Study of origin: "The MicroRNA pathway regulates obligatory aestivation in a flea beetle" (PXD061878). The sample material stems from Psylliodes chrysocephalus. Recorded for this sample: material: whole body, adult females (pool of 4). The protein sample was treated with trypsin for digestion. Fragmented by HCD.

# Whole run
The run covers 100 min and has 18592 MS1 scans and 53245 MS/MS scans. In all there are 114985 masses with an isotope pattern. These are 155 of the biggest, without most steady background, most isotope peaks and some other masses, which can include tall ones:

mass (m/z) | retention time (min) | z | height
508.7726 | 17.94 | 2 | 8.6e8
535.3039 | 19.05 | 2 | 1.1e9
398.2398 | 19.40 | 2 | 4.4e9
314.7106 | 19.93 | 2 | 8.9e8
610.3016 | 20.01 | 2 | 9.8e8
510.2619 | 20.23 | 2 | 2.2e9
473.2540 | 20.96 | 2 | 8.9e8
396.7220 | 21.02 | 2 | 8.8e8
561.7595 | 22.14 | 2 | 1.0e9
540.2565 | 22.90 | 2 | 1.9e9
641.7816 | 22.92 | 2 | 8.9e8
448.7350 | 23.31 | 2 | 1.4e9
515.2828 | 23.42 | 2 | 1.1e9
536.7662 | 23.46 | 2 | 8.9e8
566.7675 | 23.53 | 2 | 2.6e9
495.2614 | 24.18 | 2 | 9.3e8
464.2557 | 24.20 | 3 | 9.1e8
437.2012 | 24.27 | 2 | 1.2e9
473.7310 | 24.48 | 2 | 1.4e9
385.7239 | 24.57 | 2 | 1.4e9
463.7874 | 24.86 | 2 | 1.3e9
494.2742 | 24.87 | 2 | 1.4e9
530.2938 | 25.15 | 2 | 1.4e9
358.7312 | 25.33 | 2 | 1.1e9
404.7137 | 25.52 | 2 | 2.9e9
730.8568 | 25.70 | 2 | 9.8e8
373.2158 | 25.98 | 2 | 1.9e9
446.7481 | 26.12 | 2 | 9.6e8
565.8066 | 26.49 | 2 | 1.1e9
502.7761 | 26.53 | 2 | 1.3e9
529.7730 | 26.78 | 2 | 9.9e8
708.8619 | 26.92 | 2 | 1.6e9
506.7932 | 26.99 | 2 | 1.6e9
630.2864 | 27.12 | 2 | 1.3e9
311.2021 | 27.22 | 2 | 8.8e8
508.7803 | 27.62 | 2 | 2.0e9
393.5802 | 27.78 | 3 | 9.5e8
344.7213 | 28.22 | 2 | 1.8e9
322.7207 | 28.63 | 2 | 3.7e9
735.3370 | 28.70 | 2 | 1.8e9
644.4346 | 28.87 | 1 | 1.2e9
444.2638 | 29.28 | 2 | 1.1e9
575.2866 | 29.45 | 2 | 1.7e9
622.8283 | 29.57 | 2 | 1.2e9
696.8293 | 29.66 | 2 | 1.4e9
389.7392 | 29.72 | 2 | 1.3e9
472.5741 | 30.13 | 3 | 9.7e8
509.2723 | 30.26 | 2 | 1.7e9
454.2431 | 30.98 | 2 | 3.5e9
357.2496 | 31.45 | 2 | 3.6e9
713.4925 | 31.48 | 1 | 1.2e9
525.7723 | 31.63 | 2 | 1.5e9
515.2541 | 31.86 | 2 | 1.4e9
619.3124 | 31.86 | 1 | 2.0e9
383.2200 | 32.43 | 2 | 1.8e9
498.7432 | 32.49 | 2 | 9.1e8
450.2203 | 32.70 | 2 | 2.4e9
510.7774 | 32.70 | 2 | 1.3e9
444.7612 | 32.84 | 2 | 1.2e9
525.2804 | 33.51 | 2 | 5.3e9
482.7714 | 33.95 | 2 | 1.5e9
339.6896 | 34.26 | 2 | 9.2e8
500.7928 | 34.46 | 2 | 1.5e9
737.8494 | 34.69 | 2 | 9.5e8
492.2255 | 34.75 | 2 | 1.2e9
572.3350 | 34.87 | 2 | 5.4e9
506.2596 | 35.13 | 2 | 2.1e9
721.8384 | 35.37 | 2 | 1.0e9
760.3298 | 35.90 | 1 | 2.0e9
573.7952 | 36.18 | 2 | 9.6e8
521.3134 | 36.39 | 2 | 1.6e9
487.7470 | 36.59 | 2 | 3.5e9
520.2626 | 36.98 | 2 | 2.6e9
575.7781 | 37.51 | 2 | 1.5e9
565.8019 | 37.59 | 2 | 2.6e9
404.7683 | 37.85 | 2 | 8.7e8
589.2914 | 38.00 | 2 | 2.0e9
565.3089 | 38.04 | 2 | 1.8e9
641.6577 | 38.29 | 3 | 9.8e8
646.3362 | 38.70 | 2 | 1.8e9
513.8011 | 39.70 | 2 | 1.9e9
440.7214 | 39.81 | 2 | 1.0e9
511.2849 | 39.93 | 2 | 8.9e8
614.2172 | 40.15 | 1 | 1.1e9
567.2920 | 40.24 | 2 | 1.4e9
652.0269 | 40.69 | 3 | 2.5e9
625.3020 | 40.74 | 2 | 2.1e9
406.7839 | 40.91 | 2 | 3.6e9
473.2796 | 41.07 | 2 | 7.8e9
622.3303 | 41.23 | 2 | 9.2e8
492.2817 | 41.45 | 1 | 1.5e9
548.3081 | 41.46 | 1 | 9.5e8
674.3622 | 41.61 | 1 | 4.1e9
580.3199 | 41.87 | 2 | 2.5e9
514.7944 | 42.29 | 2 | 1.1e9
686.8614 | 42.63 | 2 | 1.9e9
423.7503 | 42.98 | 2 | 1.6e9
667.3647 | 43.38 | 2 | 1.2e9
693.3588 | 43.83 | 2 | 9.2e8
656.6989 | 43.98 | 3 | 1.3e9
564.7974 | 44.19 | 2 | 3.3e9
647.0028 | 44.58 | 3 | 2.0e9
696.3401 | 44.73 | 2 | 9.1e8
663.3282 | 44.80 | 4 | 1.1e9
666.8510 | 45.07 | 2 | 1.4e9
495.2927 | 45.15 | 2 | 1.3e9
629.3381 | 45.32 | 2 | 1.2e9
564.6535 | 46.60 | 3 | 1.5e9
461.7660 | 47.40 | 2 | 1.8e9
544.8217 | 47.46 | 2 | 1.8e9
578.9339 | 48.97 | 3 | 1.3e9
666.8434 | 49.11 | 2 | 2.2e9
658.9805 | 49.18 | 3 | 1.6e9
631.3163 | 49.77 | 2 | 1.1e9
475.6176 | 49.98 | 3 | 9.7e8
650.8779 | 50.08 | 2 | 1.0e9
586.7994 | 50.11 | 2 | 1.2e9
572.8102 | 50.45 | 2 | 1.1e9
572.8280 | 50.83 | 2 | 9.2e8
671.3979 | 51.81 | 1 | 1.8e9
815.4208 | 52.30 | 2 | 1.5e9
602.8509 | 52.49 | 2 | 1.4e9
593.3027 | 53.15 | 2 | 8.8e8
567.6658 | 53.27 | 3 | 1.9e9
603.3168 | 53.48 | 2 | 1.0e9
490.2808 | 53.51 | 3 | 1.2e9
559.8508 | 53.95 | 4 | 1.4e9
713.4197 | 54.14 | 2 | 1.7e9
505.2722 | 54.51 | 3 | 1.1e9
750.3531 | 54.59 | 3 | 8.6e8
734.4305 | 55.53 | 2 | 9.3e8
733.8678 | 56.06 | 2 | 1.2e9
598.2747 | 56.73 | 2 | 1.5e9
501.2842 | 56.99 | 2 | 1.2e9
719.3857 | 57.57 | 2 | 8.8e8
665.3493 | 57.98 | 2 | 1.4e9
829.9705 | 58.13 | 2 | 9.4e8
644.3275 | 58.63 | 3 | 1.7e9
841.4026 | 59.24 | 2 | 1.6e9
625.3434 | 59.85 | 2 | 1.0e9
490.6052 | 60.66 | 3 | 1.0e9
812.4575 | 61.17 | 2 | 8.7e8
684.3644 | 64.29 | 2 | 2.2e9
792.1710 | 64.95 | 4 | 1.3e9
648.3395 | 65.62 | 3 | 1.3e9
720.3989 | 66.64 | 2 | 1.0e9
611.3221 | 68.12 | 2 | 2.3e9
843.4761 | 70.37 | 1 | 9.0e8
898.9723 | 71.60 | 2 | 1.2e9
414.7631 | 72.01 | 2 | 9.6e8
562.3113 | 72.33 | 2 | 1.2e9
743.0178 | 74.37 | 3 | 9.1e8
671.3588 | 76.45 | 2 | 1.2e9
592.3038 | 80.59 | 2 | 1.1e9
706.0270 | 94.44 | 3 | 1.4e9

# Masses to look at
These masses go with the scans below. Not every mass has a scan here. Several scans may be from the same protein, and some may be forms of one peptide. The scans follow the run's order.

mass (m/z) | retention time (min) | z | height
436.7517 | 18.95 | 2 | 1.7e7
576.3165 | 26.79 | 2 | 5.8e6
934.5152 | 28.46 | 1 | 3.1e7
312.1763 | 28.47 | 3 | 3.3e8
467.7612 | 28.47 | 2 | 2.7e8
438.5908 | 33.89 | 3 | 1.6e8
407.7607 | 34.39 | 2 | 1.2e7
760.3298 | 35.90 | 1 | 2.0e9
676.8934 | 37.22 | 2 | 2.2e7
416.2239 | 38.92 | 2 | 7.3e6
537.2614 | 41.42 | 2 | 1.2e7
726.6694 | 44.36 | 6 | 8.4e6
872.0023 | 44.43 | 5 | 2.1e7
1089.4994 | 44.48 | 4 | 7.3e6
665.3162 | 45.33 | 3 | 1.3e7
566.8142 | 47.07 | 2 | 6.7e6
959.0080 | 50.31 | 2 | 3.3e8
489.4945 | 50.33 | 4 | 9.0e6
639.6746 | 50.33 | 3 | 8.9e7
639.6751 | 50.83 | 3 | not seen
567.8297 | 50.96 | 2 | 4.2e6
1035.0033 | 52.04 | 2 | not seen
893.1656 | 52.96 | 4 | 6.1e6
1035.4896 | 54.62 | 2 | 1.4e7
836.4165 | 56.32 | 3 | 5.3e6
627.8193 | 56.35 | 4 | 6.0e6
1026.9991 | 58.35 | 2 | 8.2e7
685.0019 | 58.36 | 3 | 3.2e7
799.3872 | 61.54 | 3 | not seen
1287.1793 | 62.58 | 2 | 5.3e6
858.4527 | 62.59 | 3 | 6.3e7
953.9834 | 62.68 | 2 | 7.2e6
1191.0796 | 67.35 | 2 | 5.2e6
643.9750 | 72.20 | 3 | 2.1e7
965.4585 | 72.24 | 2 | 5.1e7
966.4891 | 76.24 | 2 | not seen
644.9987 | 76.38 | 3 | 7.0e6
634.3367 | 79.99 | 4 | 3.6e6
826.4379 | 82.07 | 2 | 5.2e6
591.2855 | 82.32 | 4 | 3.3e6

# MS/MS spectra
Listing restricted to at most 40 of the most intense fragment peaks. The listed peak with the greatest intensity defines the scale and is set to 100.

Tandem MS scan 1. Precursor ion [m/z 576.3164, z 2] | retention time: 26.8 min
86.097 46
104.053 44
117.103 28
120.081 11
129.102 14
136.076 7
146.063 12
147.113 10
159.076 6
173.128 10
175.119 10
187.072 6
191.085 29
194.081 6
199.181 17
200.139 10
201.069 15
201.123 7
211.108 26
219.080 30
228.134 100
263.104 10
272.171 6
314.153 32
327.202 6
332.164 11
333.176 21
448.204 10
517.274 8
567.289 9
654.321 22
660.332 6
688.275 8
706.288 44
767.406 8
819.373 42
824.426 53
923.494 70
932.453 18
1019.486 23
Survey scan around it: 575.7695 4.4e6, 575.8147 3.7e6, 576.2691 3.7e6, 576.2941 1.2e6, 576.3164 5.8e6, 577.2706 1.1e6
Putative peptide: VQVGLSYTQR isolated at M+1 (99%)
Source protein: Voltage-dependent anion-selective channel protein 3 (PSYICH_LOCUS10449, A0A9P0D3W2)
Annotation: b2 at 228.134, y8 at 923.494, y7 at 824.426, Imm-L/I at 86.097, b2-17 at 211.108, y5 at 654.321, y1 at 175.119, a2 at 200.139, internal-LS-28 at 173.128, y4 at 567.289, y9-18(2+) at 517.274, y6 at 767.406, internal-LS at 201.123, Imm-Y at 136.076, b3 at 327.202

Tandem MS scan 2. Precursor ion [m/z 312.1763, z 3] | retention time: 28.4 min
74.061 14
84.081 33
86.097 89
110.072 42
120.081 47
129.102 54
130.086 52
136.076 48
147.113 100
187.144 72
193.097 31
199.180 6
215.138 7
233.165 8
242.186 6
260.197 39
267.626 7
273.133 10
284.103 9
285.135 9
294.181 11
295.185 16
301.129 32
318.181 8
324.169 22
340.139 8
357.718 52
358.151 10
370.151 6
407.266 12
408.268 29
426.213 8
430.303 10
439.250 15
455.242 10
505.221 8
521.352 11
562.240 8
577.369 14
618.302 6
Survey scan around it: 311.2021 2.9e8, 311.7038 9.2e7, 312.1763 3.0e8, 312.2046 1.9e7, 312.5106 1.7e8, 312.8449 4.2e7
Putative peptide: GYHFGLIK (99%)
Source protein: Voltage-dependent anion-selective channel protein 3 (PSYICH_LOCUS10449, A0A9P0D3W2)
Annotation: y1 at 147.113, Imm-L/I at 86.097, y3(2+) at 187.144, y1-18 at 129.102, y1-17 at 130.086, y6(2+) at 357.718, Imm-Y at 136.076, Imm-F at 120.081, Imm-H at 110.072, y2 at 260.197, Imm-K-17 at 84.081, internal-YH at 301.129, a2 at 193.097, y7(2+) at 439.250, y5 at 577.369, y1(2+) at 74.061, internal-HFGL at 455.242, b3 at 358.151, internal-YH-28 at 273.133, y4 at 430.303, internal-HF at 285.135, internal-FGL at 318.181, b5 at 562.240, b3-18 at 340.139, b4 at 505.221, y2-18 at 242.186

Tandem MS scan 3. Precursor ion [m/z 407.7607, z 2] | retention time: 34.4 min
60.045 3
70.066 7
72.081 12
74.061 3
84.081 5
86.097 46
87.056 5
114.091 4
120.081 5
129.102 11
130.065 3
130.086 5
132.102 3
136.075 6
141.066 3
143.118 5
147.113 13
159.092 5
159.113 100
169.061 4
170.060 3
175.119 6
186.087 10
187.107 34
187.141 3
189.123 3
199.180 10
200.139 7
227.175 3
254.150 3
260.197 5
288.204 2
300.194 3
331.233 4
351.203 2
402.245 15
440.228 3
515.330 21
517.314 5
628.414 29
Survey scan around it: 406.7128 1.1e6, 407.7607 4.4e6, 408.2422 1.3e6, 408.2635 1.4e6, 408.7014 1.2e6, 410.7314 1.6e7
Putative peptide: SVLLNLR (95%)
Source protein: Eukaryotic translation initiation factor 4E binding protein (PSYICH_LOCUS10161, A0A9P0GBY1)
Annotation: a2 at 159.113, Imm-L/I at 86.097, b2 at 187.107, y5 at 628.414, y4 at 515.330, y3 at 402.245, Imm-V at 72.081, internal-LL-28 at 199.180, y1 at 175.119, Imm-N at 87.056, internal-LL at 227.175, b3 at 300.194, a1 at 60.045, y2 at 288.204

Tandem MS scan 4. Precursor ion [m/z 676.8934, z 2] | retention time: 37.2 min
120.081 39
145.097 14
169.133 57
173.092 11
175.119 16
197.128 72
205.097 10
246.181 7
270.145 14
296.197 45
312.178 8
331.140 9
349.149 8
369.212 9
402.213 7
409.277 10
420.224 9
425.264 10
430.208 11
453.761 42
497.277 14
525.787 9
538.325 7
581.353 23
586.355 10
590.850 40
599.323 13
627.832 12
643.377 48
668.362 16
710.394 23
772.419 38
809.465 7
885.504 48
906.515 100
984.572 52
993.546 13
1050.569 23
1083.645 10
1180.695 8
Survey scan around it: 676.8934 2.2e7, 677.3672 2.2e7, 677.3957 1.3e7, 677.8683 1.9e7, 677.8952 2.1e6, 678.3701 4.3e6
Putative peptide: TAPVVIEGPSGVVK (99%)
Source protein: Uncharacterized protein (PSYICH_LOCUS8536, A0A9P0GAJ5)
Annotation: y10 at 984.572, y9 at 885.504, y7 at 643.377, internal-PVV at 296.197, y12(2+) at 590.850, y8 at 772.419, b3 at 270.145, a2 at 145.097, b2 at 173.092, y11 at 1083.645, y6 at 586.355, b4 at 369.212, y12 at 1180.695, y2 at 246.181, internal-PVVIE at 538.325
Likely co-fragmented peptide: VGFGSPVEGVLHR, charge 2, m/z 677.37; its peaks: y1 at 175.119, y2 at 312.178, y3 at 425.264, y5 at 581.353, y6 at 710.394, y7 at 809.465, y8 at 906.515, y9 at 993.546, y10 at 1050.569

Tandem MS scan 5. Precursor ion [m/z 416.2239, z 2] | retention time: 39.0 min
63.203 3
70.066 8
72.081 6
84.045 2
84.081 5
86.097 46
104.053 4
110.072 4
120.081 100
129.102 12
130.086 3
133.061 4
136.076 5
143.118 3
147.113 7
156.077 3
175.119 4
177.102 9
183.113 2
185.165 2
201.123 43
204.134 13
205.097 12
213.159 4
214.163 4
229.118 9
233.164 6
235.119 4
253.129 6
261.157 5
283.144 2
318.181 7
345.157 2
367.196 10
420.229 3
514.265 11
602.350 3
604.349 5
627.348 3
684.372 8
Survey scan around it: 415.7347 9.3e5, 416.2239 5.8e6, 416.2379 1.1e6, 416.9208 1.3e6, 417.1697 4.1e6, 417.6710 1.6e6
Putative peptide: FGIFYGK (99%)
Source protein: Protein croquemort-like (PSYICH_LOCUS12944, A0A9P0GEF6)
Annotation: Imm-F at 120.081, Imm-L/I at 86.097, y2 at 204.134, y1-18 at 129.102, b2 at 205.097, y4 at 514.265, y3 at 367.196, a2 at 177.102, y6 at 684.372, y1 at 147.113, b3 at 318.181, internal-IF-28 at 233.164, internal-IF at 261.157, Imm-K-17 at 84.081, Imm-Y at 136.076, y5 at 627.348, y1-17 at 130.086

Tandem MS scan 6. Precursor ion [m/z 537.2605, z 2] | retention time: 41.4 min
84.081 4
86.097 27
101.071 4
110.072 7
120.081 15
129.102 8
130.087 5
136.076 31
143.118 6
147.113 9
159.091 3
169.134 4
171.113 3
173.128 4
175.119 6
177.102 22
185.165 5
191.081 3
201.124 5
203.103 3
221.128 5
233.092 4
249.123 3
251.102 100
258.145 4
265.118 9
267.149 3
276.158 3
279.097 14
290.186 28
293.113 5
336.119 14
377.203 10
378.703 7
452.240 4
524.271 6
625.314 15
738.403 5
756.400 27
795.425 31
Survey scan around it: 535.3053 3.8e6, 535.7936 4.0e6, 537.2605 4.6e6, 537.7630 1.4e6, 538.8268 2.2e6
Putative peptide: DYGLTFTEK (99%)
Source protein: Voltage-dependent anion-selective channel protein 3 (PSYICH_LOCUS10449, A0A9P0D3W2)
Annotation: a2 at 251.102, y7 at 795.425, Imm-Y at 136.076, Imm-L/I at 86.097, y5 at 625.314, Imm-F at 120.081, b2 at 279.097, b3 at 336.119, y3 at 377.203, y1 at 147.113, y1-18 at 129.102, internal-GL-28 at 143.118, y4 at 524.271, y6 at 738.403, y1-17 at 130.087, internal-TF-28 at 221.128, y2-18 at 258.145, Imm-K-17 at 84.081, internal-TF at 249.123, y2 at 276.158, internal-GL at 171.113

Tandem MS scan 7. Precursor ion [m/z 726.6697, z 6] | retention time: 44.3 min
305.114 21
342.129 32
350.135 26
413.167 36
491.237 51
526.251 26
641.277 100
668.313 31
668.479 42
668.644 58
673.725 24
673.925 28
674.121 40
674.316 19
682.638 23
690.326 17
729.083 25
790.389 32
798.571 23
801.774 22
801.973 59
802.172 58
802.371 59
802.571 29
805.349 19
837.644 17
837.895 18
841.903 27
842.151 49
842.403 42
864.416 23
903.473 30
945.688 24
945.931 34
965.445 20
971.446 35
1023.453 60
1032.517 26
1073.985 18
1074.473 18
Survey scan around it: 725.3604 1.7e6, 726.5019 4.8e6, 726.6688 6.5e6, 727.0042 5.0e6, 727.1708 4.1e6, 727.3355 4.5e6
Putative peptide: DAYPEDAIDPINKPTFWPHTPEEQHDYVDKDAQPTHH isolated at M+1 (55%) or another sequence or form (45%)
Source protein: ATP synthase subunit d, mitochondrial (PSYICH_LOCUS6147, A0A9P0CL57), if the peptide is right
Annotation: y17(2+) at 1023.453, y34(6+)+2i at 668.644, y4 at 491.237, y34(6+)+i at 668.479, y24(3+) at 971.446, y34(6+) at 668.313, b3 at 350.135, y17(3+) at 682.638, y7 at 805.349, y18(2+) at 1073.985, y6 at 690.326

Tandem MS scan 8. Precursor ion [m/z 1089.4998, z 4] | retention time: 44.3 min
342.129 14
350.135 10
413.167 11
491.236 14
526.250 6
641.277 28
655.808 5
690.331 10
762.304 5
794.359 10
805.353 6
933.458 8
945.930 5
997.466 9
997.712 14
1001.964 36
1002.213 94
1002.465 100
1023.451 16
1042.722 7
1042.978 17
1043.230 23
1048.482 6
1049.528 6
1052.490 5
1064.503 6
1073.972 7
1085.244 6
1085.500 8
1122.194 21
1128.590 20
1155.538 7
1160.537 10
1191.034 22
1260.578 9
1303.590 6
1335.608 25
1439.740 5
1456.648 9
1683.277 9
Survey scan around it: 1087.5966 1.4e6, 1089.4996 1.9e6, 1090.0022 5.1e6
Putative peptide: DAYPEDAIDPINKPTFWPHTPEEQHDYVDKDAQPTHH isolated at M+1 (45%) or DAYPEDAIDPIN[+0.9840]KPTFWPHTPEEQHDYVDKDAQPTHH (45%)
A deamidated peptide is hard to tell from a heavier isotope of the unmodified one.
Source protein: ATP synthase subunit d, mitochondrial (PSYICH_LOCUS6147, A0A9P0CL57)
Annotation under the best match: y34(4+)+2i at 1002.465, y34(4+)+i at 1002.213, y34(4+) at 1001.964, internal-PEDAID at 641.277, y34(3+) at 1335.608, y20(2+) at 1191.034, y28(3+) at 1122.194, y17(2+) at 1023.451, internal-PED at 342.129, y4 at 491.236, internal-PEDA at 413.167, b3 at 350.135, y6 at 690.331, y20(3+) at 794.359, y29(3+) at 1160.537, y24(2+) at 1456.648, y8 at 933.458, y18(2+) at 1073.972, internal-PEDAI at 526.250, y7 at 805.353, y9 at 1048.482, b7 at 762.304, y11(2+) at 655.808

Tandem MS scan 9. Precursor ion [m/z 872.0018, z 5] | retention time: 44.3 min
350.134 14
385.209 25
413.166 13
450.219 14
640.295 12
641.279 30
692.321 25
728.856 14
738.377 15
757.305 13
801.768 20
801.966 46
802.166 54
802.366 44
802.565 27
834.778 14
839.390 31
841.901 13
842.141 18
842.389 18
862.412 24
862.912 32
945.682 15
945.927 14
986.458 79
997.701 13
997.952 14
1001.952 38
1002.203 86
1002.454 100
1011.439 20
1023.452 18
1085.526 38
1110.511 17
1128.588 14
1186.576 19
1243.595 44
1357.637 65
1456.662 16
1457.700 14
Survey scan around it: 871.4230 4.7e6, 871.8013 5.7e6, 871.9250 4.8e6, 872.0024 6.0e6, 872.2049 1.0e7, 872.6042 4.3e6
Putative peptide: DAYPEDAIDPINKPTFWPHTPEEQHDYVDKDAQPTHH isolated at M+2 (55%) or another sequence or form (45%)
Source protein: ATP synthase subunit d, mitochondrial (PSYICH_LOCUS6147, A0A9P0CL57), if the peptide is right
Annotation: y17(2+) at 1023.452, y24(2+) at 1456.662, b3 at 350.134

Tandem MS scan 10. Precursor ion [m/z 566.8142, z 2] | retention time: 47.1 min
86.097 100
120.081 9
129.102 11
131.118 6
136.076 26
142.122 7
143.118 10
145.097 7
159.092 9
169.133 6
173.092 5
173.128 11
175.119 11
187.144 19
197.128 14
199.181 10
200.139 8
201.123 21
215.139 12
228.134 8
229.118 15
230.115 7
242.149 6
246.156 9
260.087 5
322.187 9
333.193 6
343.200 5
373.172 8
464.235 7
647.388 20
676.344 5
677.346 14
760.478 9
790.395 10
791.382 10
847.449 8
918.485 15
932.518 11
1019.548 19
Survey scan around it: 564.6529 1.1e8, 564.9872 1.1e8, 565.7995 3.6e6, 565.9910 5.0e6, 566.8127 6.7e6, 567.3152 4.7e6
Putative peptide: LTAGINVMWK (98%)
Source protein: Voltage-dependent anion-selective channel protein 3 (PSYICH_LOCUS10449, A0A9P0D3W2)
Annotation: Imm-L/I at 86.097, a2 at 187.144, y9 at 1019.548, y8 at 918.485, y5 at 677.346, b2-18 at 197.128, b2 at 215.139, y1-18 at 129.102, Imm-W at 159.092, internal-IN at 228.134, y7 at 847.449, internal-IN-28 at 200.139, internal-TA-28 at 145.097, y3 at 464.235, internal-TAG at 230.115, y2 at 333.193, internal-AGI at 242.149, internal-TA at 173.092, b4 at 343.200
Likely co-fragmented peptide: ISGDLPYVLR, charge 2, m/z 566.82; its peaks: y1 at 175.119, b2 at 201.123, b4 at 373.172, y5 at 647.388, y6 at 760.478, y8 at 932.518

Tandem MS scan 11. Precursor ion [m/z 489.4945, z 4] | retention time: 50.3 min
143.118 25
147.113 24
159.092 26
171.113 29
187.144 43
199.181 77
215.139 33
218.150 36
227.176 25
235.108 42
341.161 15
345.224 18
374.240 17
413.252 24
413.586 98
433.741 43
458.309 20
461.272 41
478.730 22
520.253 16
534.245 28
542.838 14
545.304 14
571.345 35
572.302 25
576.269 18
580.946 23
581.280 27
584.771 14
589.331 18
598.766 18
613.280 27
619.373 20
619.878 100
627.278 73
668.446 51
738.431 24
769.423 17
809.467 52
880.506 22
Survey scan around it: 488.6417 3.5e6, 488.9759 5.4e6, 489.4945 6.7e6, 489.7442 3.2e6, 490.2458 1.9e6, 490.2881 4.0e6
Putative peptide: LTAGINFSPQEGLQSGVAK with a calcium ion in place of two protons (+37.947 Da) (unlocalised) (40%) or another sequence or form (60%)
Source protein: Voltage-dependent anion-selective channel protein 3 (PSYICH_LOCUS10449, A0A9P0D3W2), if the peptide is right
Annotation: a2 at 187.144, y5 at 461.272, y2 at 218.150, b2 at 215.139, y6-17 at 572.302, y1 at 147.113, y6 at 589.331, y11(2+) at 576.269, y4 at 374.240

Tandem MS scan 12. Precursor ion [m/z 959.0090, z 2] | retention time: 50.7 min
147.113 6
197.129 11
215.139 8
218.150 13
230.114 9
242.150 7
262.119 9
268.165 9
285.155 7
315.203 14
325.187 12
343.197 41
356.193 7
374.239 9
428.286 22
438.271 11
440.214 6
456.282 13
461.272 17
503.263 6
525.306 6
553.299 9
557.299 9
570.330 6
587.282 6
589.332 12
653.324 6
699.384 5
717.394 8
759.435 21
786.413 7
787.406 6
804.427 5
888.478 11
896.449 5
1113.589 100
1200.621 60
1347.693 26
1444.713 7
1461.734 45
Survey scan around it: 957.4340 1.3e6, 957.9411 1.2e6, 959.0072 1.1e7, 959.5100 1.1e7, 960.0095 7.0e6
Putative peptide: LTAGINFSPQEGLQSGVAK (99%)
Source protein: Voltage-dependent anion-selective channel protein 3 (PSYICH_LOCUS10449, A0A9P0D3W2)
Annotation: y11 at 1113.589, y12 at 1200.621, y14 at 1461.734, b4 at 343.197, y13 at 1347.693, a5 at 428.286, y8 at 759.435, y5 at 461.272, a4 at 315.203, y2 at 218.150, b5 at 456.282, y6 at 589.332, b4-18 at 325.187, b2-18 at 197.129, b5-18 at 438.271, y9 at 888.478, y11(2+) at 557.299, y4 at 374.239, internal-NF at 262.119, b6-17 at 553.299, internal-TAG at 230.114, b3-18 at 268.165, b7 at 717.394, b2 at 215.139, internal-GIN at 285.155, y14-17 at 1444.713, internal-AGIN at 356.193, b8-18 at 786.413, internal-LQ at 242.150, b6 at 570.330, internal-PQEGLQ at 653.324, y1 at 147.113, b8 at 804.427, b7-18 at 699.384

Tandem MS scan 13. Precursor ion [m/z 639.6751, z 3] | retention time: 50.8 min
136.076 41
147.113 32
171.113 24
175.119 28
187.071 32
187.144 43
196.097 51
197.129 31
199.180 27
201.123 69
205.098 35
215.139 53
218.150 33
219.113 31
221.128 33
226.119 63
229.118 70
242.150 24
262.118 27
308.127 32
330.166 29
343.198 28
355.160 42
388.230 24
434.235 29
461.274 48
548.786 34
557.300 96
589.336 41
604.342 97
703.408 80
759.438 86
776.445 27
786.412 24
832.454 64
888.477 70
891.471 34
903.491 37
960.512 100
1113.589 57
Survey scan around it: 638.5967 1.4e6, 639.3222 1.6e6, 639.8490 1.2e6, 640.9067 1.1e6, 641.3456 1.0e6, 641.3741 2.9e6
Same neutral mass as scan 12, in a different charge state and at about the same time. Recurring here: scan 12's y1, y2, y5, y6, y8, y9, y11 and y11(2+).
Putative peptide: LTAGINFSPQEGLQSGVAK (99%)
Source protein: Voltage-dependent anion-selective channel protein 3 (PSYICH_LOCUS10449, A0A9P0D3W2)
Annotation: y11(2+) at 557.300, y8 at 759.438, y9 at 888.477, y2-17 at 201.123, internal-PQ at 226.119, y11 at 1113.589, b2 at 215.139, y5 at 461.274, a2 at 187.144, internal-PQE at 355.160, y6 at 589.336, y11-17(2+) at 548.786, y2 at 218.150, y1 at 147.113, internal-EG at 187.071, b2-18 at 197.129, b4 at 343.198, internal-NF at 262.118, b8-18 at 786.412, internal-LQ at 242.150, internal-GI at 171.113

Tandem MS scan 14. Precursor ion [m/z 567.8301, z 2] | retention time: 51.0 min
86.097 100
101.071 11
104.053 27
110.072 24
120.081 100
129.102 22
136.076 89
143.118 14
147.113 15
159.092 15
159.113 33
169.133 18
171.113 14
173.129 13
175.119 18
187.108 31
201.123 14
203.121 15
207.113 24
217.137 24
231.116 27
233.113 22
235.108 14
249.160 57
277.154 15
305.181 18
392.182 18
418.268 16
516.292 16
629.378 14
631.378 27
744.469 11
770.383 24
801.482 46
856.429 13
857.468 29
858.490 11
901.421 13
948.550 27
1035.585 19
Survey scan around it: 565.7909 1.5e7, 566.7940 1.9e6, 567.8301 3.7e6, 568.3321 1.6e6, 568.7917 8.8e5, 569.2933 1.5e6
Putative peptide: VSFGINVLSAK (99%)
Source protein: Uncharacterized protein (PSYICH_LOCUS14941, A0A9P0D6B3)
Annotation: Imm-L/I at 86.097, Imm-F at 120.081, y8 at 801.482, a2 at 159.113, b2 at 187.108, y6 at 631.378, y9 at 948.550, internal-SF-28 at 207.113, y1-18 at 129.102, y10 at 1035.585, y3 at 305.181, y4 at 418.268, y1 at 147.113, internal-GI at 171.113, internal-SF at 235.108, internal-GI-28 at 143.118, y2-17 at 201.123, y7 at 744.469

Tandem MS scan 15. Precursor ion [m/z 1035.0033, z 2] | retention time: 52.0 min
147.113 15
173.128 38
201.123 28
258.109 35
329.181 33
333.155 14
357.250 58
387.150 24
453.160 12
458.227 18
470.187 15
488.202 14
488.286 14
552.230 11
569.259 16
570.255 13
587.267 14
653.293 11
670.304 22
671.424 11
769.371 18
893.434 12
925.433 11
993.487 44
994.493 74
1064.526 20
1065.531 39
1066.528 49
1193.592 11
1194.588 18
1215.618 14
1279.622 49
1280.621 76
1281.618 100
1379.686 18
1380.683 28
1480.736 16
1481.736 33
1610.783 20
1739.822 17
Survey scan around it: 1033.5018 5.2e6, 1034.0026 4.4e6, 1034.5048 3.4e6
Putative peptide: WSTSNTLGTEVSM[+15.9949]VDQGLK (60%) or another sequence or form (40%)
Source protein: Voltage-dependent anion-selective channel protein 3 (PSYICH_LOCUS10449, A0A9P0D3W2), if the peptide is right
Annotation: y12+2i at 1281.618, y12+i at 1280.621, y12 at 1279.622, y1 at 147.113, y12-64 at 1215.618, y8 at 893.434

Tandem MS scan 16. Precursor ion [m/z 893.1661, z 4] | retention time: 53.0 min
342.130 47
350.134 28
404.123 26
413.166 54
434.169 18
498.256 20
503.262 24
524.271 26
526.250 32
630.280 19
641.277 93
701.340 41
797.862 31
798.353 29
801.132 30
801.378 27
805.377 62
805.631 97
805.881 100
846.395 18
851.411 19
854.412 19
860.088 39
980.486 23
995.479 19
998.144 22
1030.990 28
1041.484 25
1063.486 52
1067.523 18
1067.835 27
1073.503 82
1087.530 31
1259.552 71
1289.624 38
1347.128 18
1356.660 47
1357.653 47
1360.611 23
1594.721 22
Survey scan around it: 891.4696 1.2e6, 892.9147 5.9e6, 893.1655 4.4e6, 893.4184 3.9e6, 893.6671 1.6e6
Putative peptide: DAYPEDAIDPINKPTFWPHTPEEQHDYVDK isolated at M+2 (90%)
Source protein: ATP synthase subunit d, mitochondrial (PSYICH_LOCUS6147, A0A9P0CL57)
Annotation: internal-PEDAID at 641.277, y27(3+) at 1073.503, y10 at 1259.552, internal-PEDA at 413.166, y17(2+) at 1063.486, internal-PED at 342.130, y21(3+) at 860.088, y21(2+) at 1289.624, internal-PEDAI at 526.250, y13(2+) at 797.862, b3 at 350.134, y4 at 524.271, y11 at 1360.611, y13 at 1594.721, y25(3+) at 998.144, y10(2+) at 630.280, y22(2+) at 1347.128

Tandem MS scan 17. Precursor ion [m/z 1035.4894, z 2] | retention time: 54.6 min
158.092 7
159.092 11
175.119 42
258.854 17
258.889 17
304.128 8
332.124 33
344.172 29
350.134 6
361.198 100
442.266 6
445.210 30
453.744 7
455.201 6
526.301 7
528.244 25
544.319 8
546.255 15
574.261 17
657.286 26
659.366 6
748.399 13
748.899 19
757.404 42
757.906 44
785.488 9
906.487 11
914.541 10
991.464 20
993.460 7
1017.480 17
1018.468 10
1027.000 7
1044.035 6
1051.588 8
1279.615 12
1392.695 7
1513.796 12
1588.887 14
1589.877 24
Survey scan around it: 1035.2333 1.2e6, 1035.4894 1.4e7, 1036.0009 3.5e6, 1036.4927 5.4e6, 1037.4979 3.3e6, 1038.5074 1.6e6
Putative peptide: WSTSN[+0.9840]TLGTEVSM[+15.9949]VDQGLK (60%) or M[+15.9949]LYFQFSMFQVRDWR (15%) or another sequence or form (25%)
Source protein: Voltage-dependent anion-selective channel protein 3 (PSYICH_LOCUS10449, A0A9P0D3W2), if the peptide is right
Annotation under the best match: y12 at 1279.615, Imm-W at 159.092, y13 at 1392.695, y6 at 659.366

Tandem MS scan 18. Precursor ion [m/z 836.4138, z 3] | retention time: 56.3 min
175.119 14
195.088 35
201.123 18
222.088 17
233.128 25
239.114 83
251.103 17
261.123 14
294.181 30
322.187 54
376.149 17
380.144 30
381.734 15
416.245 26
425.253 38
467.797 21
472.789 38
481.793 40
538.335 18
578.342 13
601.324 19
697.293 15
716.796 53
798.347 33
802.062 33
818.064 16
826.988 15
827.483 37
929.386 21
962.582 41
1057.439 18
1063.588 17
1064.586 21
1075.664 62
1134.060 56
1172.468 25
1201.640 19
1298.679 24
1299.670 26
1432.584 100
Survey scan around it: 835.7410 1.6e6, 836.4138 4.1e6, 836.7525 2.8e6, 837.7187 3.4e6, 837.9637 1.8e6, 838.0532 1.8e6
Putative peptide: KQLAHIASLIPYDQMTMEDFR (90%)
Source protein: ATP synthase subunit d, mitochondrial (PSYICH_LOCUS6147, A0A9P0CL57)
Annotation: y11 at 1432.584, b10 at 1075.664, y2 at 322.187, y11(2+) at 716.796, b9 at 962.582, b9(2+) at 481.793, b8(2+) at 425.253, b9-18(2+) at 472.789, y6 at 798.347, b8-18(2+) at 416.245, internal-PY-28 at 233.128, y9 at 1172.468, y7 at 929.386, b10(2+) at 538.335, y8 at 1057.439, internal-SL at 201.123, internal-PYD at 376.149, y5 at 697.293, b7(2+) at 381.734, internal-PY at 261.123, y1 at 175.119, b5 at 578.342

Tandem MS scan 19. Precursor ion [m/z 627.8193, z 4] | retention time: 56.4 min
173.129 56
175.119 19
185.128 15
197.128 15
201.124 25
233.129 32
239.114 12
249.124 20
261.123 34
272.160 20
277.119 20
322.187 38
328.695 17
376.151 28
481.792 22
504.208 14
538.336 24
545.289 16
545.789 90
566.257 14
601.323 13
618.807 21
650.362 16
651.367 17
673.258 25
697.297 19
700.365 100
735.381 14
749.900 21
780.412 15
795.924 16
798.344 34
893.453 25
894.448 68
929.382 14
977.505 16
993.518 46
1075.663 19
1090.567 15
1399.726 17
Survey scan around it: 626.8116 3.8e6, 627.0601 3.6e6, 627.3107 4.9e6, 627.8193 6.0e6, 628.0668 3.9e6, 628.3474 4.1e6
Putative peptide: KQLAHIASLIPYDQMTMEDFR isolated at M+1 (90%)
Source protein: ATP synthase subunit d, mitochondrial (PSYICH_LOCUS6147, A0A9P0CL57)
Annotation: y2 at 322.187, y6 at 798.344, b10(2+) at 538.336, b9(2+) at 481.792, y5 at 697.297, b10 at 1075.663, y1 at 175.119, y7 at 929.382, y4 at 566.257

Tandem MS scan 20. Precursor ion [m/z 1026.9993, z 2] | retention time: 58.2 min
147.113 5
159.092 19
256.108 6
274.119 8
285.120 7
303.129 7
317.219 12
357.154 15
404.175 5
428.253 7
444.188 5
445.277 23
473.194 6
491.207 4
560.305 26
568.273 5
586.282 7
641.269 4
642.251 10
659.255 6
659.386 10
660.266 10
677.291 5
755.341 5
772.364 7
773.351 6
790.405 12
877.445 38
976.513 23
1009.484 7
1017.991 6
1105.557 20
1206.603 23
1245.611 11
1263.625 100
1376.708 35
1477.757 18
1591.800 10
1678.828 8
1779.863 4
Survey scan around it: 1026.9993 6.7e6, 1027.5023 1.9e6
Putative peptide: WSTSNTLGTEVSMVDQGLK (99%)
Source protein: Voltage-dependent anion-selective channel protein 3 (PSYICH_LOCUS10449, A0A9P0D3W2)
Annotation: y12 at 1263.625, y8 at 877.445, y13 at 1376.708, y5 at 560.305, y9 at 976.513, y11 at 1206.603, y4 at 445.277, y10 at 1105.557, Imm-W at 159.092, y14 at 1477.757, b3-18 at 357.154, y3 at 317.219, y12-18 at 1245.611, b6-17 at 660.266, y15 at 1591.800, y16 at 1678.828, b2 at 274.119, y4-17 at 428.253, internal-TSN-18 at 285.120, internal-TSN at 303.129, b7-18 at 772.364, b7-17 at 773.351, p-18(2+) at 1017.991, b2-18 at 256.108, b4-18 at 444.188, internal-TSNT at 404.175, b6 at 677.291, y1 at 147.113

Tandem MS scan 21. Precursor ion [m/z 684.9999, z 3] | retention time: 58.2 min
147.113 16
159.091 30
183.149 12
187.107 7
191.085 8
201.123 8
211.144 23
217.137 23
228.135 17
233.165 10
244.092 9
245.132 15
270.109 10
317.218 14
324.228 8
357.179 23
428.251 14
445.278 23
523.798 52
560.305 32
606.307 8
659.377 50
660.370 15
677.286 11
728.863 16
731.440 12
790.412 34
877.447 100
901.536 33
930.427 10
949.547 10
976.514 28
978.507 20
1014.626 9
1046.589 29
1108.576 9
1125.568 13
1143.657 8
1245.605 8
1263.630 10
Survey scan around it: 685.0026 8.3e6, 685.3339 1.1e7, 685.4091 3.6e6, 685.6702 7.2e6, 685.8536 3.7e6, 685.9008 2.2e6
The same neutral mass as scan 20, at another charge and at about the same time. Shared peaks include that scan's b6, y1, y3, y4, y5, y8, y9 and y12.
Putative peptide: WSTSNTLGTEVSMVDQGLK (99%)
Source protein: Voltage-dependent anion-selective channel protein 3 (PSYICH_LOCUS10449, A0A9P0D3W2)
Annotation: y8 at 877.447, y6 at 659.377, y7 at 790.412, y5 at 560.305, Imm-W at 159.091, y9 at 976.514, y4 at 445.278, y1 at 147.113, y3 at 317.218, y4-17 at 428.251, b6 at 677.286, y12 at 1263.630, b9-18 at 930.427, internal-DQ at 244.092, y12-18 at 1245.605, internal-VS at 187.107
Likely co-fragmented peptide: LNEIGIVDGSILK, charge 2, m/z 685.90; its peaks: b2 at 228.135, b3 at 357.179, y9 at 901.536, y10 at 1014.626, y11 at 1143.657

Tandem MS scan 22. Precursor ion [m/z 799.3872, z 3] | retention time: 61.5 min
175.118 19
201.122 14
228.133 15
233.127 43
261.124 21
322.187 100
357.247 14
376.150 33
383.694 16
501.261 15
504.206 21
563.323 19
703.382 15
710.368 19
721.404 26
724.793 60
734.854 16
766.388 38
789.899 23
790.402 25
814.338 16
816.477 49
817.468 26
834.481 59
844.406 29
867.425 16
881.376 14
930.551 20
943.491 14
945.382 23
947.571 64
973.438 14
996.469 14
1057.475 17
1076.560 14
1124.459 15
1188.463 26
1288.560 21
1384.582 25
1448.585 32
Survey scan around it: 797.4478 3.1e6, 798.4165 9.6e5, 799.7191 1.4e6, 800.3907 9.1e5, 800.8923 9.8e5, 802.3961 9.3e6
Putative peptide: QLAHIASLIPYDQMTM[+15.9949]EDFR isolated at M+1 (98%)
Source protein: ATP synthase subunit d, mitochondrial (PSYICH_LOCUS6147, A0A9P0CL57)
Annotation: y2 at 322.187, b9 at 947.571, y11(2+) at 724.793, b8 at 834.481, b8-18 at 816.477, internal-PY-28 at 233.127, internal-PYD at 376.150, y11 at 1448.585, b8-17 at 817.468, y9 at 1188.463, b7 at 721.404, y11-64 at 1384.582, y7 at 945.382, internal-PYDQ at 504.206, internal-PY at 261.124, b9-17 at 930.551, b5 at 563.323, y1 at 175.118, y6 at 814.338, y9-64 at 1124.459, b7-18 at 703.382, y7-64 at 881.376, internal-SL at 201.122, y16(2+) at 973.438

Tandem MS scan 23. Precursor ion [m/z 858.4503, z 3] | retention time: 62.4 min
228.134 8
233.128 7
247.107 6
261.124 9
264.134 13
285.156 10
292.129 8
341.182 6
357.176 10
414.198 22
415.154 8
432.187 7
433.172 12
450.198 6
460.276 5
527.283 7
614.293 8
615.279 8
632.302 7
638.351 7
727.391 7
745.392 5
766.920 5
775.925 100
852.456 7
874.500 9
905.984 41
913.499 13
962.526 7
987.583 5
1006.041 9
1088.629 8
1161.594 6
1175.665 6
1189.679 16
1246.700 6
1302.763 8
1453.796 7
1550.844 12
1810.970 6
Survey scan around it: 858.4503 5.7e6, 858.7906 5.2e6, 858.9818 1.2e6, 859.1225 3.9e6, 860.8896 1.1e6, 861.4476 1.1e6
Putative peptide: QYSAISIPYPPDTVKPQLDALEK (90%)
Source protein: ATP synthase subunit d, mitochondrial (PSYICH_LOCUS6147, A0A9P0CL57)
Annotation: y14(2+) at 775.925, y16(2+) at 905.984, a2 at 264.134, y8 at 913.499, y14 at 1550.844, b4-17 at 433.172, internal-QLD at 357.176, internal-PY at 261.124, y18(2+) at 1006.041, b2 at 292.129, b4-18 at 432.187, y13 at 1453.796, internal-PY-28 at 233.128, b6-18 at 632.302, p-18(3+) at 852.456, internal-PPDTVK at 638.351, y17(2+) at 962.526, y16 at 1810.970, b4 at 450.198, y4 at 460.276, y14-18(2+) at 766.920, b7-18 at 745.392

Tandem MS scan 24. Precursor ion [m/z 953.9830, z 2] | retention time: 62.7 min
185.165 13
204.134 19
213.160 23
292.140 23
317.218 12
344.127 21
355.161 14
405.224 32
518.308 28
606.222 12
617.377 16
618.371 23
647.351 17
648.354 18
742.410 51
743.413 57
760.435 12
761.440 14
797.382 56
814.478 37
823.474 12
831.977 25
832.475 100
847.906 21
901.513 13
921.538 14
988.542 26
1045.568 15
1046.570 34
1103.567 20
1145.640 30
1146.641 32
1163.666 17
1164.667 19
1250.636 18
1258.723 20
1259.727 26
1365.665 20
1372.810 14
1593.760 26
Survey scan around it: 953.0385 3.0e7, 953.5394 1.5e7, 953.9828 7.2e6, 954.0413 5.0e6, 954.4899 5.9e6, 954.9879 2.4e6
Putative peptide: VLTPMDFDSSPVTTIQR (75%) or another sequence or form (25%)
Annotation: y14(2+) at 797.382, y7 at 814.478, y9 at 988.542, y14 at 1593.760, b2 at 213.160, y15(2+) at 847.906, internal-PMD at 344.127, y12 at 1365.665, y10 at 1103.567, y11 at 1250.636, y8 at 901.513, a2 at 185.165, internal-PMDFD at 606.222

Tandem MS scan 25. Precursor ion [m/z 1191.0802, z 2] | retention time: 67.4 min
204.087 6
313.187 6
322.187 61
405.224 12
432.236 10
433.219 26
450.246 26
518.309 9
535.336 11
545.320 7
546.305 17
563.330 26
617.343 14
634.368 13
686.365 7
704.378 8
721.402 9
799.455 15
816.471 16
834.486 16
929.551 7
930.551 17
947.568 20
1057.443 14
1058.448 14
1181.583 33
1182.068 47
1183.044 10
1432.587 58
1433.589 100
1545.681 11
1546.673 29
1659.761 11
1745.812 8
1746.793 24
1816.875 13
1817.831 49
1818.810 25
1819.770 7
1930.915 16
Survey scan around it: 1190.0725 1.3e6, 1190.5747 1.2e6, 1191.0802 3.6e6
Putative peptide: QLAHIASLIPYDQMTMEDFR isolated at M+2 (90%)
Source protein: ATP synthase subunit d, mitochondrial (PSYICH_LOCUS6147, A0A9P0CL57)
Annotation: y11+i at 1433.589, y2 at 322.187, y11 at 1432.587, y12+i at 1546.673, b4-17 at 433.219, b4 at 450.246, b5 at 563.330, b9 at 947.568, b9-18+i at 930.551, b5-17 at 546.305, b8-18 at 816.471, b8 at 834.486, b6-17 at 617.343, y8+i at 1058.448, y8 at 1057.443, b6 at 634.368, y12 at 1545.681, a5 at 535.336, b4-18 at 432.236, b7 at 721.402, b7-17 at 704.378, b5-18 at 545.320, b9-18 at 929.551, b3 at 313.187

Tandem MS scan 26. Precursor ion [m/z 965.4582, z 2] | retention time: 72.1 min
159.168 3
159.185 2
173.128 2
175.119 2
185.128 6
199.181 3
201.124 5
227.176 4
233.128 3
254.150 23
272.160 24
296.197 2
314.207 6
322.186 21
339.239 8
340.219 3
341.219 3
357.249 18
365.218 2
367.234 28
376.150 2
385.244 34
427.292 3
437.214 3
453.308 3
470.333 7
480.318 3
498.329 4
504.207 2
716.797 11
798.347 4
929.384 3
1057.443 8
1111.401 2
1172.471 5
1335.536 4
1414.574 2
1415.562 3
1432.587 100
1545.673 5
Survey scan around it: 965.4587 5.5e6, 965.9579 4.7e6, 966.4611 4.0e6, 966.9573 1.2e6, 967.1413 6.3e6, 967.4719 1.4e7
Against scan 18, this peptide measures about 577.32 Da lighter. Recurring here: that scan's y1, y2, y6, y7, y8, y9, y11 and y11(2+).
Putative peptide: IASLIPYDQMTMEDFR (99%)
Source protein: ATP synthase subunit d, mitochondrial (PSYICH_LOCUS6147, A0A9P0CL57)
Annotation: y11 at 1432.587, b4 at 385.244, b4-18 at 367.234, b3 at 272.160, b3-18 at 254.150, y2 at 322.186, a4 at 357.249, y11(2+) at 716.797, y8 at 1057.443, a5 at 470.333, internal-SLI at 314.207, b2 at 185.128, y12 at 1545.673, y9 at 1172.471, internal-SL at 201.124, b5 at 498.329, y10 at 1335.536, internal-LI at 227.176, y6 at 798.347, b5-18 at 480.318, y7 at 929.384, internal-LI-28 at 199.181, y11-17 at 1415.562, y3 at 437.214, y11-18 at 1414.574, internal-SL-28 at 173.128, internal-PYD at 376.150, internal-SLI-18 at 296.197, internal-PYDQ at 504.207, y1 at 175.119

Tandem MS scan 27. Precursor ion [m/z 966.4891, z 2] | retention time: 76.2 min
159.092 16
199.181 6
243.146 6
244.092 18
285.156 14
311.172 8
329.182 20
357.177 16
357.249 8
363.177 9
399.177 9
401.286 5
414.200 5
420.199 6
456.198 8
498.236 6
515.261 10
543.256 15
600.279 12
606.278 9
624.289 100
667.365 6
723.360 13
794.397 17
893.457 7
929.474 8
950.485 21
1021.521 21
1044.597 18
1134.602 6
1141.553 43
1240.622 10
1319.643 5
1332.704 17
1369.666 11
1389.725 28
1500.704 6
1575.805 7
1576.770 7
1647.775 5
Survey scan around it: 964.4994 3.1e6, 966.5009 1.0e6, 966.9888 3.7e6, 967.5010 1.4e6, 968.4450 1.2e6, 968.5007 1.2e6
Putative peptide: ADGLWGPTLAGVAVPAGHGW (99%)
Source protein: Uncharacterized protein (PSYICH_LOCUS8536, A0A9P0GAJ5)
Annotation: y6 at 624.289, y15 at 1389.725, y10 at 950.485, y11 at 1021.521, a4 at 329.182, b3 at 244.092, y14 at 1332.704, y8 at 794.397, Imm-W at 159.092, b4 at 357.177, b5 at 543.256, y7 at 723.360, b6 at 600.279, a5 at 515.261, y3 at 399.177, internal-PAGH at 363.177, y4 at 456.198, y9 at 893.457, y16 at 1575.805, internal-PAGHG at 420.199, y12 at 1134.602

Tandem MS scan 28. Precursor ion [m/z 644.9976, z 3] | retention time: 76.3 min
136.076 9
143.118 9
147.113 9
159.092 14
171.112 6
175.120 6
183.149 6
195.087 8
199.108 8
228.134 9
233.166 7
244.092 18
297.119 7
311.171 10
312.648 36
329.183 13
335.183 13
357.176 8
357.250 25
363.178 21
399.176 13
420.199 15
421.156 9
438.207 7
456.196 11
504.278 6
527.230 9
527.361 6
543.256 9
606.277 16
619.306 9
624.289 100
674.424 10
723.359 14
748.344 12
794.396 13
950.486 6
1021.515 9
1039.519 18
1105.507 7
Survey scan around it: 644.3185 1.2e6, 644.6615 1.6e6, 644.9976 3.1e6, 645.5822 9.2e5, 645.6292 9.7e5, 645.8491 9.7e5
Putative peptide: ADGLWGPTLAGVAVPAGHGW isolated at M+1 (99%)
Source protein: Uncharacterized protein (PSYICH_LOCUS8536, A0A9P0GAJ5)
Annotation: y6 at 624.289, y6(2+) at 312.648, internal-PAGH at 363.178, b3 at 244.092, b11 at 1039.519, internal-PAGHG at 420.199, y7 at 723.359, Imm-W at 159.092, a4 at 329.183, y3 at 399.176, y8 at 794.396, y4 at 456.196, b5 at 543.256, internal-AGV at 228.134, y5 at 527.230, y11 at 1021.515, internal-GL-28 at 143.118, internal-GH at 195.087, b4 at 357.176, internal-PT at 199.108, internal-GL at 171.112, y10 at 950.486

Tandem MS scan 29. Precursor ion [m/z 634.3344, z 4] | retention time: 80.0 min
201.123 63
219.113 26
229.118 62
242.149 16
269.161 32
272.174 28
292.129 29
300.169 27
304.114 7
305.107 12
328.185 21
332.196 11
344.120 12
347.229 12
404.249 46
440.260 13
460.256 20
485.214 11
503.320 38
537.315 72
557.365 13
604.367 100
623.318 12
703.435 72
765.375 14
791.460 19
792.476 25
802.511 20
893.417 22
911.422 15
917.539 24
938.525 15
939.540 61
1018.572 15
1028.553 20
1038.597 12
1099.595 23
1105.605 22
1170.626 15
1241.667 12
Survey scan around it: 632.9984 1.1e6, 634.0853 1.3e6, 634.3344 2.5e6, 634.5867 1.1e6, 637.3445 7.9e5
Putative peptide: no peptide assigned

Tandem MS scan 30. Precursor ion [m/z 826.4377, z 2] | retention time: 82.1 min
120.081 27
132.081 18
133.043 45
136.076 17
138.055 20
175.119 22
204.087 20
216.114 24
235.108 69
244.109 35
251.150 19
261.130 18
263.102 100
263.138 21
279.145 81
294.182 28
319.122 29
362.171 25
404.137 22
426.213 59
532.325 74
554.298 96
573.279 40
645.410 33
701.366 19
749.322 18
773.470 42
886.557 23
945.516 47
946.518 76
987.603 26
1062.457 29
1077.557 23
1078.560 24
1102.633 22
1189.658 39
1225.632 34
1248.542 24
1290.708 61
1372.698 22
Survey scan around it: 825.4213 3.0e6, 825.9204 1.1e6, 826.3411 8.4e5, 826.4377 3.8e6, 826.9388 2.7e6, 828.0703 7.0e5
Putative peptide: DFVTSDTIQLPLFR (99%)
Source protein: Uncharacterized protein (PSYICH_LOCUS11295, A0A9P0GIV8)
Annotation: b2 at 263.102, y4 at 532.325, a2 at 235.108, y11 at 1290.708, y6 at 773.470, y10 at 1189.658, y5 at 645.410, Imm-F at 120.081, y8 at 987.603, b3 at 362.171, y7 at 886.557, y9 at 1102.633, y1 at 175.119

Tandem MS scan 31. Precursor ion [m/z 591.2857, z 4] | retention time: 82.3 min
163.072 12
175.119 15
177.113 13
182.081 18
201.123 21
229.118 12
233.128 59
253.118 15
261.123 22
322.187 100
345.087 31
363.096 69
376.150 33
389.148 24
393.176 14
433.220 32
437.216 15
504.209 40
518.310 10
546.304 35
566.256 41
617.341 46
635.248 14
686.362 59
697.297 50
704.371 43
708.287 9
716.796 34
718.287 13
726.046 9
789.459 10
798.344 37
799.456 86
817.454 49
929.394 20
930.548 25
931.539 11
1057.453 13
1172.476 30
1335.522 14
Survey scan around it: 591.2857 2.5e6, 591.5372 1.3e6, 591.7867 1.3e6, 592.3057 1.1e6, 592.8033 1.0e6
Relative to scan 18, the neutral mass is about 145.11 Da lighter. Recurring here: scan 18's y1, y2, y5, y6, y7, y8, y9 and y11(2+). Moved by the same mass: that scan's b10 to 930.548 (b9 here).
Putative peptide: [-17.0265]-QLAHIASLIPYDQMTMEDFR (99%)
Source protein: ATP synthase subunit d, mitochondrial (PSYICH_LOCUS6147, A0A9P0CL57)
Annotation: y2 at 322.187, b8-18 at 799.456, b7-18 at 686.362, internal-PY-28 at 233.128, y5 at 697.297, b8 at 817.454, b6 at 617.341, b7 at 704.371, y4 at 566.256, internal-PYDQ at 504.209, y6 at 798.344, b5 at 546.304, y11(2+) at 716.796, internal-PYD at 376.150, b4 at 433.220, y9 at 1172.476, b9 at 930.548, internal-PY at 261.123, internal-SL at 201.123, y7 at 929.394, y3 at 437.216, y1 at 175.119, internal-PYDQM at 635.248, y10 at 1335.522, y8 at 1057.453, a8 at 789.459, a5 at 518.310, y11-17(2+) at 708.287

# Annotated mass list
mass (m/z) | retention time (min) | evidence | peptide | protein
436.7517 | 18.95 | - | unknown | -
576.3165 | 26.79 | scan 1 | VQVGLSYTQR isolated at M+1 | Voltage-dependent anion-selective channel protein 3 (A0A9P0D3W2)
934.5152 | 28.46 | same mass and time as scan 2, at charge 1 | GYHFGLIK | Voltage-dependent anion-selective channel protein 3 (A0A9P0D3W2)
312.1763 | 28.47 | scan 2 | GYHFGLIK | Voltage-dependent anion-selective channel protein 3 (A0A9P0D3W2)
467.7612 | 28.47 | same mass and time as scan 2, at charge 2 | GYHFGLIK | Voltage-dependent anion-selective channel protein 3 (A0A9P0D3W2)
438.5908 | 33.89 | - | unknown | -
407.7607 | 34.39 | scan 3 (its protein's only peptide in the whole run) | SVLLNLR | Eukaryotic translation initiation factor 4E binding protein (A0A9P0GBY1) (rests on one peptide)
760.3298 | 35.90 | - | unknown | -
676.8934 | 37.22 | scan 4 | TAPVVIEGPSGVVK | Uncharacterized protein (A0A9P0GAJ5)
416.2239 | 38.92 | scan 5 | FGIFYGK | Protein croquemort-like (A0A9P0GEF6)
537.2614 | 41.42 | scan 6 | DYGLTFTEK | Voltage-dependent anion-selective channel protein 3 (A0A9P0D3W2)
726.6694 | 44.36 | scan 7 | DAYPEDAIDPINKPTFWPHTPEEQHDYVDKDAQPTHH isolated at M+1 (uncertain) | ATP synthase subunit d, mitochondrial (A0A9P0CL57), if the peptide is right
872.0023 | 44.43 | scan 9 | DAYPEDAIDPINKPTFWPHTPEEQHDYVDKDAQPTHH isolated at M+2 (uncertain) | ATP synthase subunit d, mitochondrial (A0A9P0CL57), if the peptide is right
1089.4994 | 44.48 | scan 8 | DAYPEDAIDPINKPTFWPHTPEEQHDYVDKDAQPTHH isolated at M+1 (uncertain) | ATP synthase subunit d, mitochondrial (A0A9P0CL57)
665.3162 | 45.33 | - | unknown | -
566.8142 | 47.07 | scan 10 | LTAGINVMWK | Voltage-dependent anion-selective channel protein 3 (A0A9P0D3W2)
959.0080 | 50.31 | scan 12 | LTAGINFSPQEGLQSGVAK | Voltage-dependent anion-selective channel protein 3 (A0A9P0D3W2)
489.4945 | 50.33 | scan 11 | LTAGINFSPQEGLQSGVAK with a calcium ion in place of two protons (+37.947 Da) (unlocalised) (only a guess) | Voltage-dependent anion-selective channel protein 3 (A0A9P0D3W2), if the peptide is right
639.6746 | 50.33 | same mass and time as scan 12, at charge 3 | LTAGINFSPQEGLQSGVAK | Voltage-dependent anion-selective channel protein 3 (A0A9P0D3W2)
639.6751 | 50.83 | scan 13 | LTAGINFSPQEGLQSGVAK | Voltage-dependent anion-selective channel protein 3 (A0A9P0D3W2)
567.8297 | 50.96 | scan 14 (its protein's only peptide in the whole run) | VSFGINVLSAK | Uncharacterized protein (A0A9P0D6B3) (rests on one peptide)
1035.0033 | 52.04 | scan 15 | WSTSNTLGTEVSM[+15.9949]VDQGLK (uncertain) | Voltage-dependent anion-selective channel protein 3 (A0A9P0D3W2), if the peptide is right
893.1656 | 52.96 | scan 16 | DAYPEDAIDPINKPTFWPHTPEEQHDYVDK isolated at M+2 | ATP synthase subunit d, mitochondrial (A0A9P0CL57)
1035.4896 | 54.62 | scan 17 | WSTSN[+0.9840]TLGTEVSM[+15.9949]VDQGLK (uncertain) | Voltage-dependent anion-selective channel protein 3 (A0A9P0D3W2), if the peptide is right
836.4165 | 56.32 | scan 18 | KQLAHIASLIPYDQMTMEDFR | ATP synthase subunit d, mitochondrial (A0A9P0CL57)
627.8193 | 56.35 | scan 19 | KQLAHIASLIPYDQMTMEDFR isolated at M+1 | ATP synthase subunit d, mitochondrial (A0A9P0CL57)
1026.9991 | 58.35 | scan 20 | WSTSNTLGTEVSMVDQGLK | Voltage-dependent anion-selective channel protein 3 (A0A9P0D3W2)
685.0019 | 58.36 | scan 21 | WSTSNTLGTEVSMVDQGLK | Voltage-dependent anion-selective channel protein 3 (A0A9P0D3W2)
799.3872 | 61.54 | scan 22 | QLAHIASLIPYDQMTM[+15.9949]EDFR isolated at M+1 | ATP synthase subunit d, mitochondrial (A0A9P0CL57)
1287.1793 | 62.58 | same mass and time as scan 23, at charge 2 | QYSAISIPYPPDTVKPQLDALEK | ATP synthase subunit d, mitochondrial (A0A9P0CL57)
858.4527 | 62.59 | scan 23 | QYSAISIPYPPDTVKPQLDALEK | ATP synthase subunit d, mitochondrial (A0A9P0CL57)
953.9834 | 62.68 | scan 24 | VLTPMDFDSSPVTTIQR (uncertain) | -
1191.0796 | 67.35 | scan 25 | QLAHIASLIPYDQMTMEDFR isolated at M+2 | ATP synthase subunit d, mitochondrial (A0A9P0CL57)
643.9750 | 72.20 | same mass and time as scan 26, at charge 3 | IASLIPYDQMTMEDFR | ATP synthase subunit d, mitochondrial (A0A9P0CL57)
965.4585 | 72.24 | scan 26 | IASLIPYDQMTMEDFR | ATP synthase subunit d, mitochondrial (A0A9P0CL57)
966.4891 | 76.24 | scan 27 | ADGLWGPTLAGVAVPAGHGW | Uncharacterized protein (A0A9P0GAJ5)
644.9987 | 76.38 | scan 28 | ADGLWGPTLAGVAVPAGHGW isolated at M+1 | Uncharacterized protein (A0A9P0GAJ5)
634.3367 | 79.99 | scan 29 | unknown | -
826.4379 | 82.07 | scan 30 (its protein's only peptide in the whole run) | DFVTSDTIQLPLFR | Uncharacterized protein (A0A9P0GIV8) (rests on one peptide)
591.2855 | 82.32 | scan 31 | [-17.0265]-QLAHIASLIPYDQMTMEDFR | ATP synthase subunit d, mitochondrial (A0A9P0CL57)

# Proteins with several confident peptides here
- Scans 1, 2, 6, 10, 12, 13, 20 and 21: 6 peptides of Voltage-dependent anion-selective channel protein 3 (PSYICH_LOCUS10449, A0A9P0D3W2). These scans cover residues 52-59, 97-124, 128-146, 240-249 and 279-288 of its 358 residues. Scans 11, 15 and 17 may belong here too.
- Scans 4, 27 and 28: 2 peptides of Uncharacterized protein (PSYICH_LOCUS8536, A0A9P0GAJ5). These scans cover residues 110-143 of its 143 residues.
- Scans 8, 16, 18, 19, 22, 23, 25, 26 and 31: 6 peptides of ATP synthase subunit d, mitochondrial (PSYICH_LOCUS6147, A0A9P0CL57). These scans cover residues 73-95 and 117-174 of its 174 residues. Scans 7 and 9 may belong here too.